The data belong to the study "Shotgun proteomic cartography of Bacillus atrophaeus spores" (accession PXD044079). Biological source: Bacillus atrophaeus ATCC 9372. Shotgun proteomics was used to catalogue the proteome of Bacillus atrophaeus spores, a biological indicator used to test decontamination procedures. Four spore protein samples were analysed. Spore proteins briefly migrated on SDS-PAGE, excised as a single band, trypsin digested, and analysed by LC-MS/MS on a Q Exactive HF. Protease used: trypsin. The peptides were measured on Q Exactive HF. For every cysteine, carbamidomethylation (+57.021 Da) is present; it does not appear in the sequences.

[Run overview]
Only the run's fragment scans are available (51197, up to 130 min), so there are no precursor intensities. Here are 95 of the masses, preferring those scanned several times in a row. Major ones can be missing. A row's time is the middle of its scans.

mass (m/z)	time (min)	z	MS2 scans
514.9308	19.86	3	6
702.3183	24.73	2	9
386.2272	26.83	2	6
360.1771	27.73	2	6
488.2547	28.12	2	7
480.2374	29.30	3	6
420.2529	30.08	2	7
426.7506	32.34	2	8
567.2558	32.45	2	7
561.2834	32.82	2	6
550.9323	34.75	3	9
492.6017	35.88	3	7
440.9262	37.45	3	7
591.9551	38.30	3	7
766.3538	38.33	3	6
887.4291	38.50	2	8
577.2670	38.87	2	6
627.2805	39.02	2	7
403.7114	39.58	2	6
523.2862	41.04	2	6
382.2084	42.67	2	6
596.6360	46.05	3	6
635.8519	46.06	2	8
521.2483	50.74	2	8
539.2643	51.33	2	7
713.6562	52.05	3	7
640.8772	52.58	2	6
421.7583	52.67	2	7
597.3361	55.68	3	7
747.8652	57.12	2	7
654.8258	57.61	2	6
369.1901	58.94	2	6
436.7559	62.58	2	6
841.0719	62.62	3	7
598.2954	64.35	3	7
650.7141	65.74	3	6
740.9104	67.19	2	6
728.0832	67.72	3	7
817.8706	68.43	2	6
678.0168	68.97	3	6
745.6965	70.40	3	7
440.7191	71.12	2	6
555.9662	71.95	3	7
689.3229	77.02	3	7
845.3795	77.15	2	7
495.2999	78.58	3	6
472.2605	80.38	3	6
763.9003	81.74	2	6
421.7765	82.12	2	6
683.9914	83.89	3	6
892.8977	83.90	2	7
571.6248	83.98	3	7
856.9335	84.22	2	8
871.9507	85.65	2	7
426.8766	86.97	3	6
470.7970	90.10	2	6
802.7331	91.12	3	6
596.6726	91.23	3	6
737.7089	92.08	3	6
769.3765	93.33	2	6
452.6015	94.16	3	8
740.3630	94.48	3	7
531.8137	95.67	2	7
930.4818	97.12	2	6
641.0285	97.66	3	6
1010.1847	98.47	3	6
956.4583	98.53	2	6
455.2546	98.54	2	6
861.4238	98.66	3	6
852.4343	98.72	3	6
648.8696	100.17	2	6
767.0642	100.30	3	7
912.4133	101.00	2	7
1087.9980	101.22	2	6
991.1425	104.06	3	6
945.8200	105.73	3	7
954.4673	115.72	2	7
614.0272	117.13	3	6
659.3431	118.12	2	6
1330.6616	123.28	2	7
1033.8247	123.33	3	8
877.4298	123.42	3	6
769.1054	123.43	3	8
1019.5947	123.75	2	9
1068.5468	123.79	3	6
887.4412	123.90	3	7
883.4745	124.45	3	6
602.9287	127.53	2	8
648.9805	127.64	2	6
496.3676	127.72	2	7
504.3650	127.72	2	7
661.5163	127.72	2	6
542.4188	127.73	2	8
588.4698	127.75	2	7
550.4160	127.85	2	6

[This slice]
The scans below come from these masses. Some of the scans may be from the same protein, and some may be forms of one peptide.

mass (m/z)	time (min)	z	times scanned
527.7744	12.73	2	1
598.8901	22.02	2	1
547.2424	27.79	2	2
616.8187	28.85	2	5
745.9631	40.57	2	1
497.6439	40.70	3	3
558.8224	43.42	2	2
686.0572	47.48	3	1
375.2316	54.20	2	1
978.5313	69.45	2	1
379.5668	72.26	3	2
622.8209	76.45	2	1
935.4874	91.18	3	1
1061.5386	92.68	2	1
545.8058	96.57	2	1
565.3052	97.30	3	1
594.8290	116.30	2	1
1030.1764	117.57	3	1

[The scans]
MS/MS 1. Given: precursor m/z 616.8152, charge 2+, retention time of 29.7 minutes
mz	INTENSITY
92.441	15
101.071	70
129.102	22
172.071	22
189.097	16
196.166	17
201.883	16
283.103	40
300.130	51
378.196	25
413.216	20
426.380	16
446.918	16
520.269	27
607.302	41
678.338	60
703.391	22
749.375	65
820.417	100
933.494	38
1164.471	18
Top hit: GNQLAAASAASGSK [confident]
From: Iron-sulfur-binding reductase (BATR1942_16550, A0ABN3ZG55)
Fragment annotation: 101.071 (Imm-Q); 129.102 (y1-H2O); 172.071 (b2); 283.103 (b3-NH3); 300.130 (b3); 378.196 (y4); 413.216 (b4); 520.269 (y6); 607.302 (y7); 678.338 (y8); 749.375 (y9); 820.417 (y10); 933.494 (y11)

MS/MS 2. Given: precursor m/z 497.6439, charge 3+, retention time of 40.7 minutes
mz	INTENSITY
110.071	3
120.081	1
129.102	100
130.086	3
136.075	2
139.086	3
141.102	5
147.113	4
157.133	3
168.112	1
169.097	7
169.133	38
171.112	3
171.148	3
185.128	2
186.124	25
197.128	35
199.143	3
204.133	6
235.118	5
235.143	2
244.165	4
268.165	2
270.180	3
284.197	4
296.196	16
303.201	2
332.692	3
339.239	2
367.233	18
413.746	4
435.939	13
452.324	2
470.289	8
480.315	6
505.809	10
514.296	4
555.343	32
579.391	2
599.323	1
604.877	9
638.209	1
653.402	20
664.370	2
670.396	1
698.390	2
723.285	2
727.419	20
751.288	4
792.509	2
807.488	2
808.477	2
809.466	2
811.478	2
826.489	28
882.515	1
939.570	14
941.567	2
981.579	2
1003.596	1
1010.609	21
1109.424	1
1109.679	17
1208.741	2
Top hit: GKPVVAIVGRPNVGK [confident]
From: GTPase Der (engA, A0ABN3ZB85)
Fragment annotation: 129.102 (y1-H2O); 130.086 (y1-NH3); 147.113 (y1); 157.133 (int AI-CO); 168.112 (b2-H2O); 169.097 (b2-NH3); 169.133 (int PV-CO); 171.112 (int VA); 171.148 (int VV-CO); 185.128 (int AI); 186.124 (b2); 197.128 (int PV); 199.143 (int VV); 204.133 (y2); 268.165 (b6-NH3^2); 270.180 (int VVA); 284.197 (int VAI); 296.196 (int PVV); 303.201 (y3); 367.233 (int PVVA); 413.746 (y8^2); 435.939 (y13^3); 470.289 (y9^2); 480.315 (b10-H2O^2); 505.809 (y10^2); 514.296 (y5); 555.343 (y11^2); 604.877 (y12^2); 653.402 (y13^2); 670.396 (y6); 727.419 (y7); 809.466 (y8-NH3); 826.489 (y8); 939.570 (y9); 1010.609 (y10); 1109.679 (y11); 1208.741 (y12)

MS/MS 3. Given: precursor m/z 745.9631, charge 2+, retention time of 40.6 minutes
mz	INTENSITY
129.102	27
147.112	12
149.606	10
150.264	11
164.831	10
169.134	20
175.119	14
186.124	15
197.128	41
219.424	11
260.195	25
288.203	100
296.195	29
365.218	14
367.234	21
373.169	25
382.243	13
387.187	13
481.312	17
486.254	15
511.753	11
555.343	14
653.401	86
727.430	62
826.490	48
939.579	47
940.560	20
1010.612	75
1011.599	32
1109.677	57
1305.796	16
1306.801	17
The same neutral mass as scan 2, in a different charge state and at about the same time. The peaks in common include scan 2's y1, y7, y8, y9, y10, y11, y11^2 and y13^2.
Top hit: GKPVVAIVGRPNVGK [confident]
From: GTPase Der (engA, A0ABN3ZB85)
Fragment annotation: 129.102 (y1-H2O); 147.112 (y1); 169.134 (int PV-CO); 186.124 (b2); 197.128 (int PV); 296.195 (int PVV); 365.218 (b4-NH3); 367.234 (int PVVA); 382.243 (b4); 481.312 (b5); 555.343 (y11^2); 653.401 (y13^2); 727.430 (y7); 826.490 (y8); 939.579 (y9); 1010.612 (y10); 1109.677 (y11); 1305.796 (y13); 1306.801 (y13 iso1)

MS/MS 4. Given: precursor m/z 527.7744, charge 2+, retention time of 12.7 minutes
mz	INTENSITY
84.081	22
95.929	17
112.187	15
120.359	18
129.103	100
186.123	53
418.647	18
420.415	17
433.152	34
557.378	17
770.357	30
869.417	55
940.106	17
Top hit: GKVYETTEK [fairly confident]
From: GTPase Der (engA, A0ABN3ZB85)
Fragment annotation: 84.081 (Imm-K-NH3); 129.103 (y1-H2O); 186.123 (b2); 770.357 (y6); 869.417 (y7)

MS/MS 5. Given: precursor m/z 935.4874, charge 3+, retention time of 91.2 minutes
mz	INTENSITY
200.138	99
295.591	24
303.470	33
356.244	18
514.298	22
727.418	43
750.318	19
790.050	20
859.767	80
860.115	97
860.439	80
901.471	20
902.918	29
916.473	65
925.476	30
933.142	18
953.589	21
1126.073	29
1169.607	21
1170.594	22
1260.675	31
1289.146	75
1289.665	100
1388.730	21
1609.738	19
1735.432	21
Top hit: NIPETKYNEEVVQFCLIGRPNVGK [fairly confident]
From: GTPase Der (engA, A0ABN3ZB85)
Fragment annotation: 200.138 (a2); 514.298 (y5); 727.418 (y7); 859.767 (y22^3); 953.589 (y9); 1260.675 (y11); 1289.146 (y22^2); 1388.730 (y12)

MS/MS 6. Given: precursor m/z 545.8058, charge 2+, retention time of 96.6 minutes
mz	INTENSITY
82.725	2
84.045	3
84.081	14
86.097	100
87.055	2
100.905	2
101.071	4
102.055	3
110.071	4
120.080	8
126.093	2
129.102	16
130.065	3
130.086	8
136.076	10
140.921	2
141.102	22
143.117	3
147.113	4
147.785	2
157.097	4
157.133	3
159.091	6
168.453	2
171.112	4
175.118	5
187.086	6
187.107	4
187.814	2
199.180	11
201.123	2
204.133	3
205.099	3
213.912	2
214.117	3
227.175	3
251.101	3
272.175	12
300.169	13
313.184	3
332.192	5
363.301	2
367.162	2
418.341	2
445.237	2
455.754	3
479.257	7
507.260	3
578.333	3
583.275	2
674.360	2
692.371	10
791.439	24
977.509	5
Top hit: IWVNVFGQK [confident]
From: Iron-sulfur-binding reductase (BATR1942_16550, A0ABN3ZG55)
Fragment annotation: 84.045 (Imm-Q-NH3); 84.081 (Imm-K-NH3); 86.097 (Imm-L/I); 87.055 (Imm-N); 101.071 (Imm-Q); 120.080 (Imm-F); 129.102 (y1-H2O); 130.086 (y1-NH3); 147.113 (y1); 159.091 (Imm-W); 205.099 (int FG); 214.117 (int VN); 272.175 (a2); 300.169 (b2); 313.184 (int VNV); 332.192 (y3); 479.257 (y4); 578.333 (y5); 692.371 (y6); 791.439 (y7); 977.509 (y8)

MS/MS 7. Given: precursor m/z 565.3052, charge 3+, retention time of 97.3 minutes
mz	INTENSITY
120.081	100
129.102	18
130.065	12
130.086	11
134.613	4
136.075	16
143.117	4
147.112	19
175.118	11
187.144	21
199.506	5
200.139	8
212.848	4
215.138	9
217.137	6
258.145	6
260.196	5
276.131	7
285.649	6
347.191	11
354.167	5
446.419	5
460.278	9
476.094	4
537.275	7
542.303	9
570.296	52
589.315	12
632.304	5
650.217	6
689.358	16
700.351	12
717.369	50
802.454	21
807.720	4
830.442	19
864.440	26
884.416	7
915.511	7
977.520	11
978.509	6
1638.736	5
Top hit: RLGNEFLFQELAEK [fairly confident]
From: Iron-sulfur-binding reductase (BATR1942_16550, A0ABN3ZG55)
Fragment annotation: 120.081 (Imm-F); 129.102 (y1-H2O); 130.065 (y2-NH3^2); 130.086 (y1-NH3); 147.112 (y1); 258.145 (y2-H2O); 276.131 (int FQ); 285.649 (b5^2); 347.191 (y3); 460.278 (y4); 542.303 (a5); 570.296 (b5); 589.315 (y5); 700.351 (b6-NH3); 717.369 (b6); 802.454 (a7); 830.442 (b7); 864.440 (y7); 977.520 (b8)

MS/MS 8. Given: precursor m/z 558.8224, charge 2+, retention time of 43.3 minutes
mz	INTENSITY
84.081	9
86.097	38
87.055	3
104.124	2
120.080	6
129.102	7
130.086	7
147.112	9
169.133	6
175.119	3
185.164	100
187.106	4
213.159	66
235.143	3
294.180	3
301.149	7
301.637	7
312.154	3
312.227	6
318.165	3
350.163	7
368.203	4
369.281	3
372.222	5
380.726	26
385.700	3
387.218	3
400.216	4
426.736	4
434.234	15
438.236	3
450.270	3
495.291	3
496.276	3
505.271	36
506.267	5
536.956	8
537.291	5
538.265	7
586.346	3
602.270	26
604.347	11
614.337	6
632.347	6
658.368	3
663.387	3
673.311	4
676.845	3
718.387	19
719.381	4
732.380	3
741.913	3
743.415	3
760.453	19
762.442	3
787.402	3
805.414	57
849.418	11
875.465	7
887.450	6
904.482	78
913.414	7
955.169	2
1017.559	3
Top hit: VIVSNVAGTTR [confident]
From: GTPase Der (engA, A0ABN3ZB85)
Fragment annotation: 86.097 (Imm-L/I); 87.055 (Imm-N); 175.119 (y1); 185.164 (a2); 187.106 (int VS); 213.159 (b2); 301.149 (int VSN); 312.227 (b3); 400.216 (int VSNV); 434.234 (y4); 495.291 (b5-H2O); 496.276 (b5-NH3); 505.271 (y5); 718.387 (y7); 787.402 (y8-H2O); 805.414 (y8); 887.450 (y9-NH3); 904.482 (y9); 1017.559 (y10)

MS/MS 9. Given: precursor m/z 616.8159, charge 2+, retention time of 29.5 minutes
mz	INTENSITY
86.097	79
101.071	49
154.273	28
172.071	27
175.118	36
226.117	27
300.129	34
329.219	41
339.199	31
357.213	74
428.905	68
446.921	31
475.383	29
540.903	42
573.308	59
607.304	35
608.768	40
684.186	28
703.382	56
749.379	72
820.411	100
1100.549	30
Same precursor as scan 1 and at about the same time. The peaks in common include that scan's b2, b3, y7, y9 and y10.
Top hit: GNQLAAASAASGSK [fairly confident]
From: Iron-sulfur-binding reductase (BATR1942_16550, A0ABN3ZG55)
Fragment annotation: 86.097 (Imm-L/I); 101.071 (Imm-Q); 172.071 (b2); 300.129 (b3); 607.304 (y7); 749.379 (y9); 820.411 (y10)

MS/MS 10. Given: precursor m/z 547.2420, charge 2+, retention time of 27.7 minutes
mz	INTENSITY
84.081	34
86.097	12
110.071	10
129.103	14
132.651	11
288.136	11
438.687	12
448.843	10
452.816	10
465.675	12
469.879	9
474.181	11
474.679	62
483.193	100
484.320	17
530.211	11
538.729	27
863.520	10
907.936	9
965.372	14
Top hit: no peptide assigned

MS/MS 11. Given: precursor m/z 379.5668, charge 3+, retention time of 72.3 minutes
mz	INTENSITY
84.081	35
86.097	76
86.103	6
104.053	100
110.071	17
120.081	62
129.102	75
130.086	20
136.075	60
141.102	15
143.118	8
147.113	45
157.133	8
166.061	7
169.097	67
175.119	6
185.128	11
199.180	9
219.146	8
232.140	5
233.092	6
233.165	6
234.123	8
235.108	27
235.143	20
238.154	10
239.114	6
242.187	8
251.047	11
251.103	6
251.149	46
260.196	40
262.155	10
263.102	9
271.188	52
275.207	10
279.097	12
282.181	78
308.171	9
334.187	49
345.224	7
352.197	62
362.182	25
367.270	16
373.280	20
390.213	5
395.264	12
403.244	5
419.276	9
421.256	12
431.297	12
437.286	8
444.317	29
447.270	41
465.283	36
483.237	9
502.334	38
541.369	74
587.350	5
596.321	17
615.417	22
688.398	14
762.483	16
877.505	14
Top hit: IHTLMPAIIK [confident]
From: GTPase Der (engA, A0ABN3ZB85)
Fragment annotation: 84.081 (Imm-K-NH3); 86.097 (Imm-L/I); 104.053 (Imm-M); 110.071 (Imm-H); 129.102 (y1-H2O); 130.086 (y1-NH3); 141.102 (int PA-CO); 147.113 (y1); 157.133 (int AI-CO); 169.097 (int PA); 185.128 (int AI); 239.114 (int HT); 242.187 (y2-H2O); 251.149 (b2); 260.196 (y2); 271.188 (y5^2); 282.181 (int PAI); 334.187 (b3-H2O); 352.197 (b3); 373.280 (y3); 395.264 (int PAII); 437.286 (a4); 444.317 (y4); 447.270 (b4-H2O); 465.283 (b4); 483.237 (int HTLM); 541.369 (y5); 596.321 (b5)
Probable co-eluting peptide: VYDFLAGVKK (3+), giving 275.207 (y2); 431.297 (y4); 502.334 (y5); 615.417 (y6); 762.483 (y7)

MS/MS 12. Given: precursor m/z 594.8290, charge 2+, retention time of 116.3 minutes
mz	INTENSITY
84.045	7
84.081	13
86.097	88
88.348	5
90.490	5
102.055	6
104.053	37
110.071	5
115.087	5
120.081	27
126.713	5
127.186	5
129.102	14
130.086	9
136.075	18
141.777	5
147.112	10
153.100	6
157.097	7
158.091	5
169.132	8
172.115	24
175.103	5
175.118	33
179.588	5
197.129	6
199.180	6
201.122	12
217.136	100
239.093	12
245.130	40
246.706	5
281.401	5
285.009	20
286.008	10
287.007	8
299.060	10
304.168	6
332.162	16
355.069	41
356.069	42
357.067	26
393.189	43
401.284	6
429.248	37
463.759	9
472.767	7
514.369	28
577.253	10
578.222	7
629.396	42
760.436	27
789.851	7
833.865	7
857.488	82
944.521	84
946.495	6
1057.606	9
Top hit: MLSPMDLILR [confident]
From: Iron-sulfur-binding reductase (BATR1942_16550, A0ABN3ZG55)
Fragment annotation: 86.097 (Imm-L/I); 104.053 (Imm-M); 158.091 (y1-NH3); 175.118 (y1); 201.122 (int LS); 217.136 (a2); 245.130 (b2); 304.168 (a3); 332.162 (b3); 401.284 (y3); 429.248 (y7^2); 463.759 (y8-H2O^2); 472.767 (y8^2); 514.369 (y4); 629.396 (y5); 760.436 (y6); 857.488 (y7); 944.521 (y8); 1057.606 (y9)

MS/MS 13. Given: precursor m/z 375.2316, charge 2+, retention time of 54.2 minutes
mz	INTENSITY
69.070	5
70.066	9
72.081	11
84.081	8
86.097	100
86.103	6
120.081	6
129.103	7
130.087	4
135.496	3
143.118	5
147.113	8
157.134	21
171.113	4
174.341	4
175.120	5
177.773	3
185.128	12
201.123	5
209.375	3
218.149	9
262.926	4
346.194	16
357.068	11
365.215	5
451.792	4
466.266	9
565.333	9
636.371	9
Top hit: IAVTFAK [confident]
From: Iron-sulfur-binding reductase (BATR1942_16550, A0ABN3ZG55)
Fragment annotation: 72.081 (Imm-V); 84.081 (Imm-K-NH3); 86.097 (Imm-L/I); 120.081 (Imm-F); 129.103 (y1-H2O); 130.087 (y1-NH3); 143.118 (int AV-CO); 147.113 (y1); 157.134 (a2); 171.113 (int AV); 185.128 (b2); 201.123 (y2-NH3); 218.149 (y2); 365.215 (y3); 466.266 (y4); 565.333 (y5); 636.371 (y6)

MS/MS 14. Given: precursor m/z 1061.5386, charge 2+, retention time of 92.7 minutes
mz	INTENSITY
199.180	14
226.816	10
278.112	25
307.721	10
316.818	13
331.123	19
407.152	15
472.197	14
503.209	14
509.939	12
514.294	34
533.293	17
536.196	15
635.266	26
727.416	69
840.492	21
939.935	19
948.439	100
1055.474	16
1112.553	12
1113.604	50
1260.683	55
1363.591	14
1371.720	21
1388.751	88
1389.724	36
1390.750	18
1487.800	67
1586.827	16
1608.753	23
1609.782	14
Against scan 5, this peptide measures about 682.38 Da lighter. Shared peaks include scan 5's y5, y7, y11 and y12.
Top hit: YNEEVVQFCLIGRPNVGK [confident]
From: GTPase Der (engA, A0ABN3ZB85)
Fragment annotation: 278.112 (b2); 407.152 (b3); 472.197 (int NEEV); 514.294 (y5); 536.196 (b4); 635.266 (b5); 727.416 (y7); 840.492 (y8); 1113.604 (y10); 1260.683 (y11); 1371.720 (y12-NH3); 1388.751 (y12); 1487.800 (y13); 1608.753 (b13)

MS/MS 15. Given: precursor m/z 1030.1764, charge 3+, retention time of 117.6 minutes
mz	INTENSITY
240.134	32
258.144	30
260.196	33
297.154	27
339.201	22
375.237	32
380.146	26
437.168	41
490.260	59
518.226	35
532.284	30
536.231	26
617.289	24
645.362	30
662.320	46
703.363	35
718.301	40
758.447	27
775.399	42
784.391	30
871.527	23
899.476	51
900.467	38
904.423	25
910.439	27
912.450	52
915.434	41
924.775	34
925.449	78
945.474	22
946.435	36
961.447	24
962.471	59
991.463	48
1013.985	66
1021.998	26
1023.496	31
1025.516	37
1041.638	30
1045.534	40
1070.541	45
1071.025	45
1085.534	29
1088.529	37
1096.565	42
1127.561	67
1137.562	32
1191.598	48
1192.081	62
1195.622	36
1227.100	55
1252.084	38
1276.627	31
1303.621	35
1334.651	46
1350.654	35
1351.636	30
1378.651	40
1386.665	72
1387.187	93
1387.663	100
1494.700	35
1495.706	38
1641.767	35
Top hit: VGTYDVAELLAQ[+0.9840]SVFGSHQGEPVNAEEKL [tentative]; or VGTYDVAELLAQSVFGSHQGEPVNAEEKL picked at isotope +1 [doubtful]; or VGTYDVAELLAQSVFGSHQ[+0.9840]GEPVNAEEKL [doubtful]
From: Iron-sulfur-binding reductase (BATR1942_16550, A0ABN3ZG55), if the peptide is right
Fragment annotation (best match): 240.134 (b3-H2O); 258.144 (b3); 260.196 (y2); 380.146 (int TYD); 518.226 (b5-H2O); 536.231 (b5); 617.289 (b6-H2O); 703.363 (y6); 899.476 (y8); 1021.998 (b20-H2O^2); 1071.025 (y20^2); 1085.534 (y10); 1127.561 (y21^2); 1192.081 (y22^2); 1334.651 (y25^2); 1350.654 (y12); 1494.700 (y14); 1495.706 (y14 iso1); 1641.767 (y15)

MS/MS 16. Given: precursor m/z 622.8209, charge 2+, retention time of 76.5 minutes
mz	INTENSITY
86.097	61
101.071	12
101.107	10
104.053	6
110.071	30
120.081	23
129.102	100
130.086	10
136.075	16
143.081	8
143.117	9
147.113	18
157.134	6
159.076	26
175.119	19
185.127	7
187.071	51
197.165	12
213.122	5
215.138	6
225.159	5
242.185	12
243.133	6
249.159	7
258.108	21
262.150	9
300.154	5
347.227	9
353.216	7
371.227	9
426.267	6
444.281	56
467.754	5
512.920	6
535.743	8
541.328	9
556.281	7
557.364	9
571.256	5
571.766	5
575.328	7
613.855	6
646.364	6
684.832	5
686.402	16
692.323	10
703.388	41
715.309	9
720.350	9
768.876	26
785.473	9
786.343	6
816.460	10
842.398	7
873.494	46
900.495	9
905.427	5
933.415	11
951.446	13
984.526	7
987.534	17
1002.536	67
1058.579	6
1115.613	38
Top hit: DAASDVEIPTVK [confident]
From: Iron-sulfur-binding reductase (BATR1942_16550, A0ABN3ZG55)
Fragment annotation: 86.097 (Imm-L/I); 101.107 (Imm-K); 129.102 (y1-H2O); 130.086 (y1-NH3); 147.113 (y1); 159.076 (a2); 187.071 (b2); 258.108 (b3); 347.227 (y3); 426.267 (y4-H2O); 444.281 (y4); 557.364 (y5); 686.402 (y6); 785.473 (y7); 900.495 (y8); 987.534 (y9); 1058.579 (y10)
Probable co-eluting peptide: KLEGLGATIWR (2+), giving 175.119 (y1); 242.185 (b2); 371.227 (b3); 575.328 (y4); 646.364 (y5); 703.388 (y6); 873.494 (y8); 1002.536 (y9); 1115.613 (y10)

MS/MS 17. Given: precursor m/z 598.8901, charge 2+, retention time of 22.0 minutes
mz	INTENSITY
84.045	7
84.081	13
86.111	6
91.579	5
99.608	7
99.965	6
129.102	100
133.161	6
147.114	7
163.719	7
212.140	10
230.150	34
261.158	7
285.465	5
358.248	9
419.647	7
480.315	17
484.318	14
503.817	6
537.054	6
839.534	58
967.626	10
Top hit: TKKPVVLAVNK [fairly confident]
From: GTPase Der (engA, A0ABN3ZB85)
Fragment annotation: 84.081 (Imm-K-NH3); 129.102 (y1-H2O); 147.114 (y1); 212.140 (b2-H2O); 230.150 (b2); 261.158 (y2); 358.248 (b3); 480.315 (int PVVLA); 484.318 (y9^2); 839.534 (y8); 967.626 (y9)

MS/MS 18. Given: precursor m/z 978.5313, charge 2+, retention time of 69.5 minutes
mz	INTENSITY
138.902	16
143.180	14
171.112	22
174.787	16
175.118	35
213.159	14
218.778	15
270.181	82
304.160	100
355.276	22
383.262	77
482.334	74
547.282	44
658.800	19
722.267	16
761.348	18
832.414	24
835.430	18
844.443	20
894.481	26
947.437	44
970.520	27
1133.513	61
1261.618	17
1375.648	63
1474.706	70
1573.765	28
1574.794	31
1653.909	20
Top hit: AVVIVVNKWDAVDKDER [confident]
From: GTPase Der (engA, A0ABN3ZB85)
Fragment annotation: 171.112 (b2); 175.118 (y1); 213.159 (int VI); 270.181 (b3); 304.160 (y2); 383.262 (b4); 482.334 (b5); 547.282 (y4); 832.414 (y7); 835.430 (y14-NH3^2); 947.437 (y8); 1133.513 (y9); 1261.618 (y10); 1375.648 (y11); 1474.706 (y12)

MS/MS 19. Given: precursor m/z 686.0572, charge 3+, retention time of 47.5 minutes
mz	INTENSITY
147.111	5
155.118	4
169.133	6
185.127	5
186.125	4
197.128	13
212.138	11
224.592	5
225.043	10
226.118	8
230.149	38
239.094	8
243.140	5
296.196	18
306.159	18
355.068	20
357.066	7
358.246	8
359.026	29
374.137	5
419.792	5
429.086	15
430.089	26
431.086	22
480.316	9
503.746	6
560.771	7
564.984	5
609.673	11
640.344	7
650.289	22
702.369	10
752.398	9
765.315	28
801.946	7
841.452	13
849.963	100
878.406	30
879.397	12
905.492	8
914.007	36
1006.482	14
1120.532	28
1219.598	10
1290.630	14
Relative to scan 17, this peptide measures about 859.38 Da heavier. Shared peaks include scan 17's b2 and b3. Moved by the same mass, divided by the ion's charge: scan 17's y1 to 1006.482 (y8 here), y2 to 1120.532 (y9 here), y9^2 to 914.007 (y16^2 here).
Top hit: TKKPVVLAVNKLDNTEMR [confident]
From: GTPase Der (engA, A0ABN3ZB85)
Fragment annotation: 169.133 (int PV-CO); 185.127 (int LA); 197.128 (int PV); 212.138 (b2-H2O); 230.149 (b2); 296.196 (int PVV); 306.159 (y2); 358.246 (b3); 480.316 (int PVVLA); 503.746 (y8^2); 560.771 (y9^2); 609.673 (y16^3); 650.289 (y5); 702.369 (y12^2); 765.315 (y6); 841.452 (y15-NH3^2); 849.963 (y15^2); 878.406 (y7); 905.492 (y16-NH3^2); 914.007 (y16^2); 1006.482 (y8); 1120.532 (y9); 1219.598 (y10); 1290.630 (y11)

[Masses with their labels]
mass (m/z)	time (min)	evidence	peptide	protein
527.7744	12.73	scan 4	GKVYETTEK	engA
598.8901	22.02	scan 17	TKKPVVLAVNK	engA
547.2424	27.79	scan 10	unlabelled	-
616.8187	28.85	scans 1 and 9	GNQLAAASAASGSK	Iron-sulfur-binding reductase (A0ABN3ZG55)
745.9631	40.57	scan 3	GKPVVAIVGRPNVGK	engA
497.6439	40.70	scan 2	GKPVVAIVGRPNVGK	engA
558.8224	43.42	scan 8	VIVSNVAGTTR	engA
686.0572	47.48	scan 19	TKKPVVLAVNKLDNTEMR	engA
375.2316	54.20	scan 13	IAVTFAK	Iron-sulfur-binding reductase (A0ABN3ZG55)
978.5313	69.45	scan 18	AVVIVVNKWDAVDKDER	engA
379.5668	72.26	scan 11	IHTLMPAIIK	engA
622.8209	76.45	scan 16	DAASDVEIPTVK	Iron-sulfur-binding reductase (A0ABN3ZG55)
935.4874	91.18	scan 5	NIPETKYNEEVVQFCLIGRPNVGK	engA
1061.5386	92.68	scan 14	YNEEVVQFCLIGRPNVGK	engA
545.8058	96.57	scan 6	IWVNVFGQK	Iron-sulfur-binding reductase (A0ABN3ZG55)
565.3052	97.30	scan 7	RLGNEFLFQELAEK	Iron-sulfur-binding reductase (A0ABN3ZG55)
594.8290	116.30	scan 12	MLSPMDLILR	Iron-sulfur-binding reductase (A0ABN3ZG55)
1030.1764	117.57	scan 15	VGTYDVAELLAQ[+0.9840]SVFGSHQGEPVNAEEKL (only a guess)	Iron-sulfur-binding reductase (A0ABN3ZG55), if the peptide is right

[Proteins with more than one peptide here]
- Scans 1, 6, 7, 9, 12, 13 and 16: 6 peptides of Iron-sulfur-binding reductase (BATR1942_16550, A0ABN3ZG55). These scans cover residues 85-93, 327-336, 365-378, 467-478, 506-512 and 537-550 of its 741 residues. Scan 15 may belong here too.
- Scans 2, 3, 4, 5, 8, 11, 14, 17, 18 and 19: 9 peptides of GTPase Der (engA, A0ABN3ZB85). These scans cover residues 2-16, 110-127, 165-188, 201-211, 237-245, 288-304 and 336-345 of its 436 residues.